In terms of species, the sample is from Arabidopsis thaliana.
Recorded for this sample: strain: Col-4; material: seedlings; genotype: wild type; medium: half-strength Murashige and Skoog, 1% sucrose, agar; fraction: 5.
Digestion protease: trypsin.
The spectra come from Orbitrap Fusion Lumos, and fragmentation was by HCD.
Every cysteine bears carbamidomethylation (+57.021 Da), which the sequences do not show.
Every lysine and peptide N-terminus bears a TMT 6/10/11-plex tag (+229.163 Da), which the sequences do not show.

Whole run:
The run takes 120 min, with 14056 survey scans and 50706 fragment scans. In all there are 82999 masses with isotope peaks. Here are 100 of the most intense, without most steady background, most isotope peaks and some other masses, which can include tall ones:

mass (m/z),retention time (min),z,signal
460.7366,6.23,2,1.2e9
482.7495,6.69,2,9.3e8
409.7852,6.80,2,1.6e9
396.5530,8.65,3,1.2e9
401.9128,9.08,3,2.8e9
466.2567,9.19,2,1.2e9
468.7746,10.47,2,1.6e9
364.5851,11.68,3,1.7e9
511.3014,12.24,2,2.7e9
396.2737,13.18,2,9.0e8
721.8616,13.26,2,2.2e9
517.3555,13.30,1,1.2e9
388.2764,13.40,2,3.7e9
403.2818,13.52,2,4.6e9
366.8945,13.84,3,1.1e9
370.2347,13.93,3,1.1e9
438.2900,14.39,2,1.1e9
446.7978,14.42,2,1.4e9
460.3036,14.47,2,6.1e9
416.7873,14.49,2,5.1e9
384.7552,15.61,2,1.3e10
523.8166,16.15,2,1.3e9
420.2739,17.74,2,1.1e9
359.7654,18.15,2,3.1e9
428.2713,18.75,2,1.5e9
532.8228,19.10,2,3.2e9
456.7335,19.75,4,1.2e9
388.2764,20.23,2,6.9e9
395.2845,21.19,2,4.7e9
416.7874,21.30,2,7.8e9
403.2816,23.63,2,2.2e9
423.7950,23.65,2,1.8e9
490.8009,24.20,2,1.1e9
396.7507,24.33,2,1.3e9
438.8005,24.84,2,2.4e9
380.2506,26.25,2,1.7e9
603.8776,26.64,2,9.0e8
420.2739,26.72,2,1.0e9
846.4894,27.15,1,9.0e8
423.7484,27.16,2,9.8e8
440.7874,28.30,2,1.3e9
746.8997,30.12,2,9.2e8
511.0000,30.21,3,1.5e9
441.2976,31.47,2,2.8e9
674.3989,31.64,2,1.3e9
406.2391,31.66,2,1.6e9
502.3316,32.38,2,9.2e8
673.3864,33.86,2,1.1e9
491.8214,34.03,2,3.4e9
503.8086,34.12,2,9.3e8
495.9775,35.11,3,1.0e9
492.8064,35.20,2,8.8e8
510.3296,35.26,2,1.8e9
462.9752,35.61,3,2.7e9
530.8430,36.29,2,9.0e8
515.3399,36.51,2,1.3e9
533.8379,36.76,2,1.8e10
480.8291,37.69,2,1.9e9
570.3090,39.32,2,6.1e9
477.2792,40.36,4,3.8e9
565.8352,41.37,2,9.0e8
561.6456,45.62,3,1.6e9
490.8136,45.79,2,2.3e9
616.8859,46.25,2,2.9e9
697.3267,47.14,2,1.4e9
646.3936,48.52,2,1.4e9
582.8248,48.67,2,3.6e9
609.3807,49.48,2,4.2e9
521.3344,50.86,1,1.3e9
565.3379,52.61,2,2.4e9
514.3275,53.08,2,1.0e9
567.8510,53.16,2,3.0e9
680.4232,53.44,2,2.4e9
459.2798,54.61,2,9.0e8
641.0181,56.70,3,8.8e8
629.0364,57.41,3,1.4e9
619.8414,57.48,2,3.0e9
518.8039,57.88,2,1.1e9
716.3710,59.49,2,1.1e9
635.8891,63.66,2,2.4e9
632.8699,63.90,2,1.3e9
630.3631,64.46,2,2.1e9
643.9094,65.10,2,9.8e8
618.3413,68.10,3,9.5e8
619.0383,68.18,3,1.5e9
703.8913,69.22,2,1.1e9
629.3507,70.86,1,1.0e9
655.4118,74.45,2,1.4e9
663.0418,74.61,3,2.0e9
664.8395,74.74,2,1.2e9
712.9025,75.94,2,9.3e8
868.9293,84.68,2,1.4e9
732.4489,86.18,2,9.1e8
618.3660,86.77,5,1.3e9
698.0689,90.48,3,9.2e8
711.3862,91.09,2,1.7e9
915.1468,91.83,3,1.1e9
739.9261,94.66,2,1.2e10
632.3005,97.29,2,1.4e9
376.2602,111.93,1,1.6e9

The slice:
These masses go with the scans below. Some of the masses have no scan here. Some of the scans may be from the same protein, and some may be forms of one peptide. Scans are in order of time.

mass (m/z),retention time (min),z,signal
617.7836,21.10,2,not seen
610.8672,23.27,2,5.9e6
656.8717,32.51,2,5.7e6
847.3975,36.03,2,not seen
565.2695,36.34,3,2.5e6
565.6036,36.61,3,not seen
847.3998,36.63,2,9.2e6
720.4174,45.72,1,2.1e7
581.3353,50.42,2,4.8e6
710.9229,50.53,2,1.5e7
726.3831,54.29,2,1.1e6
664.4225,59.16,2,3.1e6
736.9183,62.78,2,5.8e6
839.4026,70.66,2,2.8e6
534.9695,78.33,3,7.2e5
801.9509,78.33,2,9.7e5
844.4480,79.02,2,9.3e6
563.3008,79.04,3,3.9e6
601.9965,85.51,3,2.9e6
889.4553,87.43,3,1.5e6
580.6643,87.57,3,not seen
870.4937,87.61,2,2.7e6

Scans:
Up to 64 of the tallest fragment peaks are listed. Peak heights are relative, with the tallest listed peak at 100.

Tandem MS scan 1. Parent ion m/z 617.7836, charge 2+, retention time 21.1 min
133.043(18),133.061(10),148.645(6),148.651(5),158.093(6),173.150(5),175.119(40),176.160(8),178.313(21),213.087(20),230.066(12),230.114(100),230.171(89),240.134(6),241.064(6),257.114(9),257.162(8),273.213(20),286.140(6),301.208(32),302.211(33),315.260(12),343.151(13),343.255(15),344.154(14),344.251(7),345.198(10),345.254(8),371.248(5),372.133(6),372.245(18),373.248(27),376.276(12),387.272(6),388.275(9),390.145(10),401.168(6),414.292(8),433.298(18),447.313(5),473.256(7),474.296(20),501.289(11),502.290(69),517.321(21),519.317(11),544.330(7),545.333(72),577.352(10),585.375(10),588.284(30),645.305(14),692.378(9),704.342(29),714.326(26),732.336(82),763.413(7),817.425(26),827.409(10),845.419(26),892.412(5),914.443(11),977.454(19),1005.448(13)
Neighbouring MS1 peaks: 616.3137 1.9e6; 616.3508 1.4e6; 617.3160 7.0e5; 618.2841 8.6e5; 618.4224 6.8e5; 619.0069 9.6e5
Interpreted peaks: y1 at 133.061 | y2 at 230.114 | y3 at 390.145 | b1 at 345.198 | b2 at 473.256 | b3 at 588.284 | b4 at 645.305 | b5 at 732.336 | b6 at 845.419 | b7 at 1005.448 | y2-NH3 at 213.087 | y3-H2O at 372.133 | b5-H2O at 714.326 | b6-H2O at 827.409 | a5 at 704.342 | a6 at 817.425 | a7 at 977.454 | Imm-C(cam) at 133.043 | whole tag at 230.171
Potential peptides:
- DQDGSICPN [99%]

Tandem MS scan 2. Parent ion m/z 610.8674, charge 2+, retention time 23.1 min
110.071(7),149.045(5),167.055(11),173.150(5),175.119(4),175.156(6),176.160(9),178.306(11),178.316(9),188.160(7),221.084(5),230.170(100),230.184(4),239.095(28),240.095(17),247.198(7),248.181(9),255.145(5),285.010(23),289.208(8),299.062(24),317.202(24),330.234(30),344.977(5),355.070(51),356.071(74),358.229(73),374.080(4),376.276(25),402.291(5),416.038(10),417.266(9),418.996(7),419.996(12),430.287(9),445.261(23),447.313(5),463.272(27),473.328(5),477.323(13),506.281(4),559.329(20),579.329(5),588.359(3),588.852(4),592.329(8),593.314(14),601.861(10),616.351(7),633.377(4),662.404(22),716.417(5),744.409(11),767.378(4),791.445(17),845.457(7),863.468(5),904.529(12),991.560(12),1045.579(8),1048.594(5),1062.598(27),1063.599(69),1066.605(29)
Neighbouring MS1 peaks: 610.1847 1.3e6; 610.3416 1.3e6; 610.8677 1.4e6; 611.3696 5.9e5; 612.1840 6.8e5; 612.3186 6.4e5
Interpreted peaks: y1 at 376.276 | y2 at 477.323 | y4 at 662.404 | y5 at 791.445 | y6 at 904.529 | b1 at 317.202 | b2 at 430.287 | b3 at 559.329 | b4 at 616.351 | b5 at 744.409 | b6 at 845.457 | y3-NH3 at 588.359 | a1 at 289.208 | a2 at 402.291 | a5 at 716.417 | precursor-H2O++ at 601.861 | whole tag at 230.170
Potential peptides:
- SIEGQTK [99%]

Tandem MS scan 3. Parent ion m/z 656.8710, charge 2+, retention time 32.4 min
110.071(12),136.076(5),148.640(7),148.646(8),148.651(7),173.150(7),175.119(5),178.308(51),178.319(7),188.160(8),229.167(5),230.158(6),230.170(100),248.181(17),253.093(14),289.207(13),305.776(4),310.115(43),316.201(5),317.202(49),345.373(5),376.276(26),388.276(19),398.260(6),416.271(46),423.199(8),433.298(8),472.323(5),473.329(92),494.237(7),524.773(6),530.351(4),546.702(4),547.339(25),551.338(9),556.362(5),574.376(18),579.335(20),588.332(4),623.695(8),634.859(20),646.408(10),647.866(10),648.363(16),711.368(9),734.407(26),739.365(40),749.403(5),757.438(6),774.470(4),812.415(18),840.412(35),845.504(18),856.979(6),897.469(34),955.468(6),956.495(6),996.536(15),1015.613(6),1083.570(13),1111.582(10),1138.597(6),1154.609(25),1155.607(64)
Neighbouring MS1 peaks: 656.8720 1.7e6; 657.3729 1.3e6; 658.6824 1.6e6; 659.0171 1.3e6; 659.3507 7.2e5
Interpreted peaks: y1 at 376.276 | y2 at 473.329 | y3 at 574.376 | y4 at 734.407 | y5 at 897.469 | y6 at 996.536 | b1 at 317.202 | b2 at 416.271 | b3 at 579.335 | b4 at 739.365 | b5 at 840.412 | y3-H2O at 556.362 | b2-H2O at 398.260 | a1 at 289.207 | a2 at 388.276 | a3 at 551.338 | a4 at 711.368 | a5 at 812.415 | precursor-H2O++ at 647.866 | precursor-NH3++ at 648.363 | Imm-Y at 136.076 | whole tag at 230.170
Potential peptides:
- SVYCTPK [99%]

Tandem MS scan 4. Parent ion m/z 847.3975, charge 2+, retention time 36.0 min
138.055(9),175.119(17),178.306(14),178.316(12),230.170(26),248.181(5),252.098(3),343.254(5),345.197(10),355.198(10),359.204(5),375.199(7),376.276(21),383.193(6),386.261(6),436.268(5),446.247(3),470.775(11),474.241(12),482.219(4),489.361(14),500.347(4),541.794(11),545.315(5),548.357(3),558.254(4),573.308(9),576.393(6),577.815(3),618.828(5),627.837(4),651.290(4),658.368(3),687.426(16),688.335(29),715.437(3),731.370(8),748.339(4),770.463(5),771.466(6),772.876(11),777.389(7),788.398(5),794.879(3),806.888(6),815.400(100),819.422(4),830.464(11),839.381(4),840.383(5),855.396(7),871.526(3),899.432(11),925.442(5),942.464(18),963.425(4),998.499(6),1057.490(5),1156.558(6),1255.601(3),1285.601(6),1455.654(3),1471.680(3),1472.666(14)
Interpreted peaks: y1 at 175.119 | y3 at 375.199 | y6 at 731.370 | b1 at 345.197 | b2 at 474.241 | b3 at 573.308 | b4 at 688.335 | b6 at 963.425 | y8-CH4SO at 942.464 | y9-CH4SO at 1057.490 | y10-CH4SO at 1156.558 | y11-CH4SO at 1285.601 | b6-CH4SO at 899.432 | b7-CH4SO at 998.499 | b9-CH4SO at 1255.601 | a2 at 446.247 | a3 at 545.315 | precursor-CH4SO++ at 815.400 | whole tag at 230.170
Potential peptides:
- DEVDQM(+15.99)VQEAER [99%]

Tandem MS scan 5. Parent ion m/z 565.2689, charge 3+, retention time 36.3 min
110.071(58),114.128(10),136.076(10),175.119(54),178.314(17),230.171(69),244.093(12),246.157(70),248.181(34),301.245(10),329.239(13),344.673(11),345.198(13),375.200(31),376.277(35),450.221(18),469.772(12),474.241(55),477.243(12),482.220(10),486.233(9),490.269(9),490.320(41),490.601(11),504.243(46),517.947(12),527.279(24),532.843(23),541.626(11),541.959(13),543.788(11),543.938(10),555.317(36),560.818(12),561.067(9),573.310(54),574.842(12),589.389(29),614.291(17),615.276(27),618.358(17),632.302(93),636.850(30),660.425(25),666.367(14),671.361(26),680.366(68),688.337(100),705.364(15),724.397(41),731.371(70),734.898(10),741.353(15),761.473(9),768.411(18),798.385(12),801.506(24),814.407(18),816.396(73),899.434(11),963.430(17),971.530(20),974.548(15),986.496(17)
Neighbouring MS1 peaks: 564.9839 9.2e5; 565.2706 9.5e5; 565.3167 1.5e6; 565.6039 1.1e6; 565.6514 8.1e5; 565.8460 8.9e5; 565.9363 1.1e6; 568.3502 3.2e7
Same neutral mass as scan 4, at another charge and at about the same time. The peaks in common include scan 4's b1, b2, b3, b4, b6, y1, y3 and y6.
Interpreted peaks: y1 at 175.119 | y3 at 375.200 | y4 at 504.243 | y5 at 632.302 | y6 at 731.371 | b1 at 345.198 | b2 at 474.241 | b3 at 573.310 | b4 at 688.337 | b5 at 816.396 | b6 at 963.430 | y4-H2O at 486.233 | y5-H2O at 614.291 | y5-NH3 at 615.276 | y7-CH4SO at 814.407 | b5-H2O at 798.385 | b6-CH4SO at 899.434 | precursor-CH4SO+++ at 543.938 | whole tag at 230.171
Potential peptides:
- DEVDQM(+15.99)VQEAER [99%]

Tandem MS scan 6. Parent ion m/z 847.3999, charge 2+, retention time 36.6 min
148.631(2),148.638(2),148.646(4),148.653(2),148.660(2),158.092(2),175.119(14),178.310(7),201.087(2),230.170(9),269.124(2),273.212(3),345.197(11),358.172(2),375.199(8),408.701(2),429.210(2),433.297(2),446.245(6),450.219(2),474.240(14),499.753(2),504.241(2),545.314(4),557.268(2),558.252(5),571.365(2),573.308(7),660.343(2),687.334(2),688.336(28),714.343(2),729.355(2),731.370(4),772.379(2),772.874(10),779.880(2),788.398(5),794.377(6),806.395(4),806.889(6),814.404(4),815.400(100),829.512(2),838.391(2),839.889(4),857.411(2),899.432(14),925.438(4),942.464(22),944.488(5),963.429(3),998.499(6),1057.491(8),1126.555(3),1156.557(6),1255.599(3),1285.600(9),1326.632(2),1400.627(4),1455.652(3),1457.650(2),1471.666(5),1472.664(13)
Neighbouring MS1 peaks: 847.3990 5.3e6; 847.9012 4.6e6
Same neutral mass as scan 5, at another charge and at about the same time. Shared peaks include that scan's b2, b3, b4, b6, y1, y3, y4 and y6.
Interpreted peaks: y1 at 175.119 | y3 at 375.199 | y4 at 504.241 | y6 at 731.370 | b1 at 345.197 | b2 at 474.240 | b3 at 573.308 | b4 at 688.336 | b6 at 963.429 | y1-NH3 at 158.092 | y3-NH3 at 358.172 | y6-NH3 at 714.343 | y7-CH4SO at 814.404 | y8-CH4SO at 942.464 | y9-CH4SO at 1057.491 | y10-CH4SO at 1156.557 | y11-CH4SO at 1285.600 | b6-CH4SO at 899.432 | b7-CH4SO at 998.499 | b8-CH4SO at 1126.555 | b9-CH4SO at 1255.599 | b10-CH4SO at 1326.632 | a2 at 446.245 | a3 at 545.314 | a4 at 660.343 | precursor-CH4SO++ at 815.400 | precursor-H2O++ at 838.391 | whole tag at 230.170
Potential peptides:
- DEVDQM(+15.99)VQEAER [99%]

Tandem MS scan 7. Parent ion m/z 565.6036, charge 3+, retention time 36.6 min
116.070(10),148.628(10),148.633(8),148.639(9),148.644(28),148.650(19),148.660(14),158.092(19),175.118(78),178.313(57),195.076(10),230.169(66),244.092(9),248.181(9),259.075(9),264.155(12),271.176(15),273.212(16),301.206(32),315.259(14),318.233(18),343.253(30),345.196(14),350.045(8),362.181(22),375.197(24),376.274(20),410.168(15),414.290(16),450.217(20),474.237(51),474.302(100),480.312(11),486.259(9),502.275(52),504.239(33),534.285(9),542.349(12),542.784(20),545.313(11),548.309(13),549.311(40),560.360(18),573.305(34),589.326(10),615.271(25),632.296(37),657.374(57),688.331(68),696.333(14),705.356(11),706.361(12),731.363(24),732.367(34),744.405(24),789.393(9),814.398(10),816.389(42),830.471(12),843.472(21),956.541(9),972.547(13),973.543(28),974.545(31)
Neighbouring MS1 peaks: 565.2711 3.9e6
Interpreted peaks: y1 at 175.118 | y3 at 375.197 | y4 at 504.239 | y5 at 632.296 | y6 at 731.363 | b1 at 345.196 | b2 at 474.237 | b3 at 573.305 | b4 at 688.331 | b5 at 816.389 | y1-NH3 at 158.092 | y5-NH3 at 615.271 | y7-CH4SO at 814.398 | a3 at 545.313 | whole tag at 230.169 | y6 isotope at 732.367
Potential peptides:
- DEVDQM(+15.99)VQEAER at M+1 [99%]

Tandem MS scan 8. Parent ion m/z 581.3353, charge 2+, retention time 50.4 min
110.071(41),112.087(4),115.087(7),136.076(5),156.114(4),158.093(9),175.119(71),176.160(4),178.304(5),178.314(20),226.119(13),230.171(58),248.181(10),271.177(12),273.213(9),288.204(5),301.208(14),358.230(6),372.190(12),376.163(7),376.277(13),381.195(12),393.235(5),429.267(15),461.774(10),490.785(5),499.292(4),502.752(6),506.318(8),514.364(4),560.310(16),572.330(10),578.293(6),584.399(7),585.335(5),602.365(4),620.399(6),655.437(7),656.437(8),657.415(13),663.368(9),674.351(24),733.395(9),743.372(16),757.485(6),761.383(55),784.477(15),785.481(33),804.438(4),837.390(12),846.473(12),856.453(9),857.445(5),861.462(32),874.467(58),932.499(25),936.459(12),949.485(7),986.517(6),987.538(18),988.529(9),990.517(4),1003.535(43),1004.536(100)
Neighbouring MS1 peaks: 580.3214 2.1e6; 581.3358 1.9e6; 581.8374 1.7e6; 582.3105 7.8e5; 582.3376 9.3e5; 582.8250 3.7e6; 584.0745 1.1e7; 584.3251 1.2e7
Interpreted peaks: y1 at 175.119 | y2 at 288.204 | y5 at 602.365 | y7 at 804.438 | y8 at 861.462 | b1 at 301.208 | b2 at 358.230 | b3 at 429.267 | b4 at 560.310 | b5 at 674.351 | b6 at 761.383 | b7 at 874.467 | y1-NH3 at 158.093 | y2-NH3 at 271.177 | y5-NH3 at 585.335 | b6-H2O at 743.372 | b7-H2O at 856.453 | b7-NH3 at 857.445 | a1 at 273.213 | a7 at 846.473 | precursor-H2O++ at 572.330 | Imm-R-NH3 at 112.087 | whole tag at 230.171
Potential peptides:
- AGAMNSLIR [99%]

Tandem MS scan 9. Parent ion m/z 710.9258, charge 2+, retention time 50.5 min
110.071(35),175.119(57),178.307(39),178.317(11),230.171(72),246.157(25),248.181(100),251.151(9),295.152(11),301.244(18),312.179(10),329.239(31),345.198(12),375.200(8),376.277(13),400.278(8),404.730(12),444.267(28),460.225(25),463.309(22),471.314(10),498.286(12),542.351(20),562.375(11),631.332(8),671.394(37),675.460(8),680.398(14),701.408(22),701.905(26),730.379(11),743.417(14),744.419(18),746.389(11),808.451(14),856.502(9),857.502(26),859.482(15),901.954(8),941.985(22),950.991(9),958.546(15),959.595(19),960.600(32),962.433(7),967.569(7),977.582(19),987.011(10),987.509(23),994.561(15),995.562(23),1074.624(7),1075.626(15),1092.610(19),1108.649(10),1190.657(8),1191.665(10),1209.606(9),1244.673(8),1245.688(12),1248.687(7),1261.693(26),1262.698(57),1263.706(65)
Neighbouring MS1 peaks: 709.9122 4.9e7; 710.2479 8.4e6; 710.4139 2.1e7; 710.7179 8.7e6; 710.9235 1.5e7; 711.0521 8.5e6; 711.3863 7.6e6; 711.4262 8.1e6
Interpreted peaks: y1 at 376.277 | y2 at 463.309 | y3 at 562.375 | y4 at 675.460 | y7 at 977.582 | y8 at 1092.610 | b1 at 329.239 | b2 at 444.267 | b5 at 746.389 | b6 at 859.482 | b7 at 958.546 | a1 at 301.244 | whole tag at 230.171
Potential peptides:
- VDTNSLVSK [99%]

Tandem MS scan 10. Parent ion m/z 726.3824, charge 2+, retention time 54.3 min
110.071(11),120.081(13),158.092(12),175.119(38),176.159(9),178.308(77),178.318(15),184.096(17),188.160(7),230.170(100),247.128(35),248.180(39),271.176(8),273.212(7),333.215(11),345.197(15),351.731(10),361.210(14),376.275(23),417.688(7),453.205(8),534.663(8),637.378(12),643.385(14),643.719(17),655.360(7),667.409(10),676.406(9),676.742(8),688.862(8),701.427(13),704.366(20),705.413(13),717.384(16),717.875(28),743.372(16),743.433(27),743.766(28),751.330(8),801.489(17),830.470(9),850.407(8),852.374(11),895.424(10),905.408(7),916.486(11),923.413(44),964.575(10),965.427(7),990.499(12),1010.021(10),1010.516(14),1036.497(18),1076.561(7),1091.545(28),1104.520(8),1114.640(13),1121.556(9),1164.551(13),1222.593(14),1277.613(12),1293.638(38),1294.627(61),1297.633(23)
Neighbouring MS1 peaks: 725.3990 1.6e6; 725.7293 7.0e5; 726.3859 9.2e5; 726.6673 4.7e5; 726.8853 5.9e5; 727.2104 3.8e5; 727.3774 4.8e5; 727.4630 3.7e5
Interpreted peaks: y1 at 175.119 | y6 at 701.427 | y7 at 830.470 | y8 at 990.499 | y9 at 1091.545 | b1 at 361.210 | b4 at 751.330 | b5 at 852.374 | b6 at 923.413 | b7 at 1036.497 | b8 at 1164.551 | y1-NH3 at 158.092 | y2-NH3 at 271.176 | b6-H2O at 905.408 | a1 at 333.215 | a6 at 895.424 | whole tag at 230.170
Potential peptides:
- MTCETAIQLR [99%]

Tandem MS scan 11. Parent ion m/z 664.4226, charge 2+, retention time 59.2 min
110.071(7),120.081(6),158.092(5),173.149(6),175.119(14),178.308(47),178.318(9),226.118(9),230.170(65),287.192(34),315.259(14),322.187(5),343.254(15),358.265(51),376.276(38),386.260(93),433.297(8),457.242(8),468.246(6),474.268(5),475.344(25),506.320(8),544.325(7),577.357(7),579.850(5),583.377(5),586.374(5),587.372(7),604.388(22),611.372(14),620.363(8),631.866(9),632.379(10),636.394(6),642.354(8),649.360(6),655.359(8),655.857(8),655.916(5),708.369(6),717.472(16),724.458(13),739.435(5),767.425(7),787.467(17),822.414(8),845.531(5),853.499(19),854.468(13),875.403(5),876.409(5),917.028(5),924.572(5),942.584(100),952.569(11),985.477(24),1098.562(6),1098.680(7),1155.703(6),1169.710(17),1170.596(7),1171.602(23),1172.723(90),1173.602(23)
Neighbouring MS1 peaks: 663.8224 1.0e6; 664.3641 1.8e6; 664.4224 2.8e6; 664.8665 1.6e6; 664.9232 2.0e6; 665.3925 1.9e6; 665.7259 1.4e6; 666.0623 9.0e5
Interpreted peaks: y1 at 376.276 | y2 at 475.344 | y3 at 604.388 | y4 at 717.472 | y5 at 845.531 | y6 at 942.584 | b1 at 287.192 | b2 at 386.260 | b4 at 611.372 | b5 at 724.458 | b6 at 853.499 | b7 at 952.569 | y3-H2O at 586.374 | y6-H2O at 924.572 | a2 at 358.265 | a4 at 583.377 | int. PQ at 226.118 | int. PQIE at 468.246 | whole tag at 230.170
Potential peptides:
- GVPQIEVK [99%]

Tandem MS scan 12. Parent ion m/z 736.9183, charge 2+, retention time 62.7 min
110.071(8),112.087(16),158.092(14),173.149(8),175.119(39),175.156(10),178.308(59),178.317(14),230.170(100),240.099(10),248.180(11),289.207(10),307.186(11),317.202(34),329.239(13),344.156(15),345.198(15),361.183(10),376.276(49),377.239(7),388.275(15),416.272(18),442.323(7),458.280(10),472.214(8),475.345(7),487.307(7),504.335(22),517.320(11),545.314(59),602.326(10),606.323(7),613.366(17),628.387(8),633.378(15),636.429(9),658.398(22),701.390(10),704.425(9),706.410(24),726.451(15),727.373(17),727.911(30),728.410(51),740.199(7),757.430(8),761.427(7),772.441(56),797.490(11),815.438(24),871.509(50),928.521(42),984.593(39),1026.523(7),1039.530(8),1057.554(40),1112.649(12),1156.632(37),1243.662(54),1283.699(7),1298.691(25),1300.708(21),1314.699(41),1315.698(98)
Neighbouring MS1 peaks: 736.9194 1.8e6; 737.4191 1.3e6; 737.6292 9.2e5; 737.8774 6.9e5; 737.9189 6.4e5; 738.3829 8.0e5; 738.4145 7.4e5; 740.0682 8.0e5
Interpreted peaks: y1 at 175.119 | y3 at 361.183 | y5 at 602.326 | y6 at 701.390 | y7 at 815.438 | y8 at 928.521 | y9 at 1057.554 | y10 at 1156.632 | b1 at 317.202 | b2 at 416.272 | b3 at 545.314 | b4 at 658.398 | b5 at 772.441 | b6 at 871.509 | b7 at 984.593 | b8 at 1112.649 | y1-NH3 at 158.092 | y3-NH3 at 344.156 | y4-NH3 at 472.214 | a1 at 289.207 | a2 at 388.275 | a3 at 517.320 | precursor-H2O++ at 727.911 | precursor-NH3++ at 728.410 | Imm-R-NH3 at 112.087 | whole tag at 230.170
Potential peptides:
- SVEINVLQGER [99%]

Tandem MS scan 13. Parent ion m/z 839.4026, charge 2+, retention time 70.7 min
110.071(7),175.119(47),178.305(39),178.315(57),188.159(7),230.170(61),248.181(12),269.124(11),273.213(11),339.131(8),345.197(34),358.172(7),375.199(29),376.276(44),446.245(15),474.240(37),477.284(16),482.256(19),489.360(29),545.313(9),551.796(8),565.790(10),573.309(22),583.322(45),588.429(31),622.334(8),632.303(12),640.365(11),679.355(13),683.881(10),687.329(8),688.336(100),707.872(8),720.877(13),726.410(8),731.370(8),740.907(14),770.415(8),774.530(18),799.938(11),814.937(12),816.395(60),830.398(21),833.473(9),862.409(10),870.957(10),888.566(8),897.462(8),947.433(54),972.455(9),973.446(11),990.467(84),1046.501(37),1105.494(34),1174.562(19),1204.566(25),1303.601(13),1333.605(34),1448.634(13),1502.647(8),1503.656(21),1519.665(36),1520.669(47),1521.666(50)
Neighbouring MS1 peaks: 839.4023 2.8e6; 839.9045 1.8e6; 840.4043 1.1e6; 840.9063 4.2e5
Against scan 4, this peptide measures about 15.99 Da lighter. The peaks in common include scan 4's b1, b2, b3, b4, y1, y3 and y6. Shifted by that mass: scan 4's b6 to 947.433.
Interpreted peaks: y1 at 175.119 | y3 at 375.199 | y5 at 632.303 | y6 at 731.370 | y7 at 862.409 | y8 at 990.467 | y9 at 1105.494 | y10 at 1204.566 | y11 at 1333.605 | b1 at 345.197 | b2 at 474.240 | b3 at 573.309 | b4 at 688.336 | b5 at 816.395 | b6 at 947.433 | b7 at 1046.501 | b8 at 1174.562 | b9 at 1303.601 | y3-NH3 at 358.172 | y8-H2O at 972.455 | y8-NH3 at 973.446 | a2 at 446.245 | a3 at 545.313 | precursor-H2O++ at 830.398 | whole tag at 230.170
Potential peptides:
- DEVDQMVQEAER [99%]

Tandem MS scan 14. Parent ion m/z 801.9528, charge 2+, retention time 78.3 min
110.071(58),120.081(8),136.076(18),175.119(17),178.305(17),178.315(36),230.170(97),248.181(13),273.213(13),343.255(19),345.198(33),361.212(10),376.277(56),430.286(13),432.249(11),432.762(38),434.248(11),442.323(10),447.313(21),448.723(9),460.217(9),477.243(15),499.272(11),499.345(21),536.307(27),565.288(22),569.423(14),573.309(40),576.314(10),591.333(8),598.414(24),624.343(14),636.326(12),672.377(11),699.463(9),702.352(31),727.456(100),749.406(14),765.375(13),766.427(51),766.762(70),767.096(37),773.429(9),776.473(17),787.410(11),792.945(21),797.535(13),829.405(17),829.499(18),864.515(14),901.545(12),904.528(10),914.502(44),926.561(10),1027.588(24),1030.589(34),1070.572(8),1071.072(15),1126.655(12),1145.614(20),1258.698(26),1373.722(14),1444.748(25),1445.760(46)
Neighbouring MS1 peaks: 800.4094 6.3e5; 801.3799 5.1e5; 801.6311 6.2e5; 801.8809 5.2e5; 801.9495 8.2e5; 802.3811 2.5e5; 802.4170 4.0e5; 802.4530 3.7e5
Interpreted peaks: y1 at 175.119 | y5 at 477.243 | y6 at 576.314 | y9 at 901.545 | y10 at 1030.589 | y11 at 1145.614 | y12 at 1258.698 | b1 at 345.198 | b3 at 573.309 | b4 at 702.352 | b6 at 914.502 | b7 at 1027.588 | b8 at 1126.655 | y5-NH3 at 460.217 | a2 at 430.286 | precursor-H2O++ at 792.945 | whole tag at 230.170
Potential peptides:
- DIDEVILVGGSTR [99%]

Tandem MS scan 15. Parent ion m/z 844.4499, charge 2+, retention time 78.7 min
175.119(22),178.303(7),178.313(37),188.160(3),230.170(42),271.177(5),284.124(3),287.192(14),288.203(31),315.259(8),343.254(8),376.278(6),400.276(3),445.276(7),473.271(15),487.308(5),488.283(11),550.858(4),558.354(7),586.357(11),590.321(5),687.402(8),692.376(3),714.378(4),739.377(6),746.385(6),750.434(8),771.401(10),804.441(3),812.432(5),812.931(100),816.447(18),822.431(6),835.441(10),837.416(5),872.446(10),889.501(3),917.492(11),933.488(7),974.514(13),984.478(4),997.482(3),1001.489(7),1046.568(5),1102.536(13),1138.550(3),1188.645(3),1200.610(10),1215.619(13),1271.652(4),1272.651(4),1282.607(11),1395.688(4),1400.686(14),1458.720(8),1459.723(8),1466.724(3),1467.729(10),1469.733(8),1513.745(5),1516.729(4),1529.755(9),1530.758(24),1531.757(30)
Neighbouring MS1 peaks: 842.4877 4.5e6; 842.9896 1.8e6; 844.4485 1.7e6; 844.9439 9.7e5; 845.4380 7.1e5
Interpreted peaks: y1 at 175.119 | y2 at 288.203 | y4 at 488.283 | y6 at 714.378 | y7 at 771.401 | y8 at 872.446 | y9 at 1001.489 | y10 at 1102.536 | y11 at 1215.619 | b1 at 287.192 | b2 at 473.271 | b3 at 586.357 | b4 at 687.402 | b5 at 816.447 | b6 at 917.492 | b7 at 974.514 | b9 at 1200.610 | b10 at 1271.652 | b11 at 1400.686 | y2-NH3 at 271.177 | a2 at 445.276 | a6 at 889.501 | precursor-H2O++ at 835.441 | int. GPE at 284.124 | whole tag at 230.170 | b10 isotope at 1272.651
Potential peptides:
- GWLTETGPEAELR [99%]
Probable second peptide in the scan: IGSAM(+15.99)YELFQER, 2+, precursor 844.93. Ions: b2 at 400.276 | b3 at 487.308 | y5 at 692.376 | y7 at 984.478 | b7 at 997.482

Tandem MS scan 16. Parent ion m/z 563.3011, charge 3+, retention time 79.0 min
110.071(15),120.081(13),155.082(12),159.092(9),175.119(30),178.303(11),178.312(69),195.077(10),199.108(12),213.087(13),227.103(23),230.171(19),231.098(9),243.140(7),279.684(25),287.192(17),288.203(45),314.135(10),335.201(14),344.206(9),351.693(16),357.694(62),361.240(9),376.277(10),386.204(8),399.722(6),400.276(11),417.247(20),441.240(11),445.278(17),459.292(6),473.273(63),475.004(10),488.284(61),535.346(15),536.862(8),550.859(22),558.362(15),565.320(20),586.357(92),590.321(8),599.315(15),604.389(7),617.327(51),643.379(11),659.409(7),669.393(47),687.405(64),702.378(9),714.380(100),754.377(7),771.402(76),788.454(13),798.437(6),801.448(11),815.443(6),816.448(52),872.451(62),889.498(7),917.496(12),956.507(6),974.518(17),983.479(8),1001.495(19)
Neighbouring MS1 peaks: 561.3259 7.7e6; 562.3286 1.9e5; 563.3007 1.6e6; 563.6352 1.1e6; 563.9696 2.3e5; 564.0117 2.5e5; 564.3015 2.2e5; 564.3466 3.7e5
Same neutral mass as scan 15, in a different charge state and at about the same time. Shared peaks include scan 15's b7, y1, y2, y4, y6, y7, y8 and y9.
Interpreted peaks: y1 at 175.119 | y2 at 288.203 | y3 at 417.247 | y4 at 488.284 | y5 at 617.327 | y6 at 714.380 | y6++ at 357.694 | y7 at 771.402 | y7++ at 386.204 | y8 at 872.451 | y9 at 1001.495 | b1 at 287.192 | b2 at 473.273 | b3 at 586.357 | b4 at 687.405 | b5 at 816.448 | b6 at 917.496 | b7 at 974.518 | y5-H2O at 599.315 | y7-NH3 at 754.377 | y9-H2O at 983.479 | b4-H2O at 669.393 | b5-H2O at 798.437 | b7-H2O at 956.507 | a2 at 445.278 | a3 at 558.362 | a4 at 659.409 | a5 at 788.454 | a6 at 889.498 | int. GP at 155.082 | int. PE-CO at 199.108 | int. TE-H2O at 213.087 | int. PE at 227.103 | int. TE at 231.098 | Imm-W at 159.092 | whole tag at 230.171
Potential peptides:
- GWLTETGPEAELR [99%]

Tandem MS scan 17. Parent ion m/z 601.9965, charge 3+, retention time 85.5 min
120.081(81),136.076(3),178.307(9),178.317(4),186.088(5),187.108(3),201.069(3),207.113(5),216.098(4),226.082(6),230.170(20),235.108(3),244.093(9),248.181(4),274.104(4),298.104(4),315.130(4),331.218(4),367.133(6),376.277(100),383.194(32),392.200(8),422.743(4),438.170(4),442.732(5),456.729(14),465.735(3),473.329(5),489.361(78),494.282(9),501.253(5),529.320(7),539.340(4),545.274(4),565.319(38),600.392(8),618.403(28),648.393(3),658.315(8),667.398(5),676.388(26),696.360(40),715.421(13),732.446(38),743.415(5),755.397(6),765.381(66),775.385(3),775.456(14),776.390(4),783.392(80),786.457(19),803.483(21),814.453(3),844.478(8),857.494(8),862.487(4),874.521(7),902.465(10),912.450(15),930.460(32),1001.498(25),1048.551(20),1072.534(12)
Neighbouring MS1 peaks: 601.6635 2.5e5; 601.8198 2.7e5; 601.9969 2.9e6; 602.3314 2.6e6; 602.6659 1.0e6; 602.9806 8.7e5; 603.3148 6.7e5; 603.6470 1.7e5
Interpreted peaks: y1 at 376.277 | y2 at 489.361 | y3 at 618.403 | y4 at 732.446 | y5 at 803.483 | y6 at 874.521 | b1 at 331.218 | b2 at 494.282 | b3 at 565.319 | b4 at 696.360 | b5 at 783.392 | b6 at 930.460 | b7 at 1001.498 | b8 at 1072.534 | y3-H2O at 600.392 | y4-NH3 at 715.421 | y5-NH3 at 786.457 | y6-NH3 at 857.494 | b5-H2O at 765.381 | b6-H2O at 912.450 | a5 at 755.397 | a6 at 902.465 | int. AN at 186.088 | int. YA-CO at 207.113 | int. NE-CO at 216.098 | int. NE-H2O at 226.082 | int. YA at 235.108 | int. NE at 244.093 | int. ANE at 315.130 | Imm-F at 120.081 | Imm-Y at 136.076 | whole tag at 230.170
Potential peptides:
- TYAMSFAANELK [99%]

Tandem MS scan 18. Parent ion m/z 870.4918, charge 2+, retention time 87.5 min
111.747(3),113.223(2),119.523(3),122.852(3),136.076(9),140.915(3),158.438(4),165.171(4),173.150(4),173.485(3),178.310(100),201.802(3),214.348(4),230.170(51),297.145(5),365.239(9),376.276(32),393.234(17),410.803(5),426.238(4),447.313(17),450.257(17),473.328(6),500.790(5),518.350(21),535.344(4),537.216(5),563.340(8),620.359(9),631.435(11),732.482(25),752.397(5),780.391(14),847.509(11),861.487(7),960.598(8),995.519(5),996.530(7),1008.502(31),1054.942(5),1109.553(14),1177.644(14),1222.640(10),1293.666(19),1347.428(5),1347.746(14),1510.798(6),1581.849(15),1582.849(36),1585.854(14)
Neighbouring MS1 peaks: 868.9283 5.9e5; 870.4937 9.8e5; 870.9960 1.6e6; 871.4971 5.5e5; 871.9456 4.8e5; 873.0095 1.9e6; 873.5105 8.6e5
Interpreted peaks: y1 at 376.276 | y2 at 447.313 | y3 at 518.350 | y4 at 631.435 | y5 at 732.482 | y6 at 847.509 | y7 at 960.598 | y9 at 1177.644 | y11 at 1347.746 | b1 at 393.234 | b2 at 450.257 | b3 at 563.340 | b4 at 620.359 | b5 at 780.391 | b7 at 1008.502 | b8 at 1109.553 | b9 at 1222.640 | b10 at 1293.666 | a1 at 365.239 | a3 at 535.344 | a5 at 752.397 | precursor-H2O++ at 861.487 | Imm-Y at 136.076 | whole tag at 230.170
Potential peptides:
- YGLGCLDTLAAK [99%]

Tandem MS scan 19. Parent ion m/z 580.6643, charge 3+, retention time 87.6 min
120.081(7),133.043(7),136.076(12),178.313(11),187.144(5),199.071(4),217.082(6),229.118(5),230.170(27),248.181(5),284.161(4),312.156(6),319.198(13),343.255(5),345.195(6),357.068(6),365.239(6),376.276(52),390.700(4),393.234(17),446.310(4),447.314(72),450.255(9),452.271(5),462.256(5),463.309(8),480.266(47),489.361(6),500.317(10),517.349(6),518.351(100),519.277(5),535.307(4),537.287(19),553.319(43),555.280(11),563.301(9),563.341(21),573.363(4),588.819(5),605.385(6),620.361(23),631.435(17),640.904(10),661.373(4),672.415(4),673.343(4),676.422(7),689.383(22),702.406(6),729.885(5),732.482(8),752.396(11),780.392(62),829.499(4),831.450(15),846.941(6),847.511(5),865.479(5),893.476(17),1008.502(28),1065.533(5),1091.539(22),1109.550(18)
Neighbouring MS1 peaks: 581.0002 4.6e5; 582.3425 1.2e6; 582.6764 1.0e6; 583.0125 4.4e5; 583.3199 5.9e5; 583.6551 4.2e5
Same neutral mass as scan 18, in a different charge state and at about the same time. Shared peaks include that scan's b7, b8, y1, y2, y3, y4, y5 and y6.
Interpreted peaks: y1 at 376.276 | y2 at 447.314 | y3 at 518.351 | y4 at 631.435 | y5 at 732.482 | y6 at 847.511 | b1 at 393.234 | b2 at 450.255 | b3 at 563.341 | b4 at 620.361 | b5 at 780.392 | b6 at 893.476 | b7 at 1008.502 | b8 at 1109.550 | y6-H2O at 829.499 | b8-H2O at 1091.539 | a1 at 365.239 | a5 at 752.396 | a6 at 865.479 | int. DT-H2O at 199.071 | int. DT at 217.082 | int. LD at 229.118 | Imm-C(cam) at 133.043 | Imm-Y at 136.076 | whole tag at 230.170
Potential peptides:
- YGLGCLDTLAAK [99%]

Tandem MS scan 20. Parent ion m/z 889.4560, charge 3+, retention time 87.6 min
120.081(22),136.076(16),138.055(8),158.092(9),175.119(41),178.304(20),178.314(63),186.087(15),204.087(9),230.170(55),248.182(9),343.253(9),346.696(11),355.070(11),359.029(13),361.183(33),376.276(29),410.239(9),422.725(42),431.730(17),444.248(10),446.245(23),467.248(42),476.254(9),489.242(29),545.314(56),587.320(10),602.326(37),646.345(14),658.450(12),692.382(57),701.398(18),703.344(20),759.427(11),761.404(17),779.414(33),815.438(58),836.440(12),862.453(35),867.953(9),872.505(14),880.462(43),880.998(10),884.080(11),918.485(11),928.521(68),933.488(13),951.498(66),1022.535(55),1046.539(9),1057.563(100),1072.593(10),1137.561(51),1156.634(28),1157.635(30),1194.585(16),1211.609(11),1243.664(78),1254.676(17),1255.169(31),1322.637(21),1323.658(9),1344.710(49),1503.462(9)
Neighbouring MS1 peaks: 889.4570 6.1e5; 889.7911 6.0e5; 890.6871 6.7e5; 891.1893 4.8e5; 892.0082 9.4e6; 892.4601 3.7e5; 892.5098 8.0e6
Compared with scan 12, this peptide measures about 1193.52 Da heavier. Shared peaks include that scan's y1, y3, y5, y6, y7, y8, y9 and y10.
Interpreted peaks: y1 at 175.119 | y3 at 361.183 | y4 at 489.242 | y5 at 602.326 | y6 at 701.398 | y7 at 815.438 | y8 at 928.521 | y9 at 1057.563 | y10 at 1156.634 | y11 at 1243.664 | y12 at 1344.710 | b2 at 446.245 | b3 at 545.314 | b4 at 692.382 | b5 at 779.414 | b6 at 880.462 | b7 at 951.498 | b8 at 1022.535 | b9 at 1137.561 | b10 at 1194.585 | b11 at 1322.637 | y1-NH3 at 158.092 | b5-H2O at 761.404 | b6-H2O at 862.453 | b7-H2O at 933.488 | int. GQ at 186.087 | Imm-F at 120.081 | whole tag at 230.170 | y10 isotope at 1157.635
Potential peptides:
- SEVFSTAADGQTSVEINVLQGER [99%]

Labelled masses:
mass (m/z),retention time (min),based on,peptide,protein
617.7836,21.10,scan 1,DQDGSICPN,ACX3
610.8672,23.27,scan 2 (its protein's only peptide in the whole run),SIEGQTK,AL1 (rests on one peptide)
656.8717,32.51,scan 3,SVYCTPK,CESA5 (or a close relative)
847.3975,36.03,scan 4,DEVDQM(+15.99)VQEAER,HSP70-6
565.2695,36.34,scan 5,DEVDQM(+15.99)VQEAER,HSP70-6
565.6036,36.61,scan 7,DEVDQM(+15.99)VQEAER at M+1,HSP70-6
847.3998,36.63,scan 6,DEVDQM(+15.99)VQEAER,HSP70-6
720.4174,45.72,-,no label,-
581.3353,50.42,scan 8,AGAMNSLIR,CESA5 (or a close relative)
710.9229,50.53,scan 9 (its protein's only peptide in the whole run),VDTNSLVSK,Non-lysosomal glucosylceramidase (A0A5S9XRL0) (rests on one peptide)
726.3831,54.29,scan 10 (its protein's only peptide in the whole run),MTCETAIQLR,AHB2 (rests on one peptide)
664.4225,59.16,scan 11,GVPQIEVK,HSP70-6 (or a close relative)
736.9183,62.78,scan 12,SVEINVLQGER,HSP70-6 (or a close relative)
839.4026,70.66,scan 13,DEVDQMVQEAER,HSP70-6
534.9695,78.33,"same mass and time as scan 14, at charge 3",DIDEVILVGGSTR,HSP70-6 (or a close relative)
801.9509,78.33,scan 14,DIDEVILVGGSTR,HSP70-6 (or a close relative)
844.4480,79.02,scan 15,GWLTETGPEAELR,ACX3
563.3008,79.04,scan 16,GWLTETGPEAELR,ACX3
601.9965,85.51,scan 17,TYAMSFAANELK,ACX3
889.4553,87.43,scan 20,SEVFSTAADGQTSVEINVLQGER,HSP70-6 (or a close relative)
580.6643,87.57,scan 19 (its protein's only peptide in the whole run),YGLGCLDTLAAK,DGK7 (rests on one peptide)
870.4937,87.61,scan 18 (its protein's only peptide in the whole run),YGLGCLDTLAAK,DGK7 (rests on one peptide)

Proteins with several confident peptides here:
- Scans 1, 15, 16 and 17: 3 peptides of Acyl-coenzyme A oxidase 3, peroxisomal (ACX3, P0CZ23). These scans cover residues 119-131, 261-269 and 392-403 of its 675 residues.
- Scans 3 and 8: 2 peptides of Cellulose synthase A catalytic subunit 5 [UDP-forming] (CESA5, Q8L778). These scans cover residues 527-535 and 784-790 of its 1069 residues. Each could also come from a close relative.
- Scans 4, 5, 6, 7, 11, 12, 13, 14 and 20: 5 peptides of Heat shock 70 kDa protein 6, chloroplastic (HSP70-6, Q9STW6). These scans cover residues 404-416, 494-516, 539-546 and 581-592 of its 718 residues. 4 of the peptides could also come from a close relative.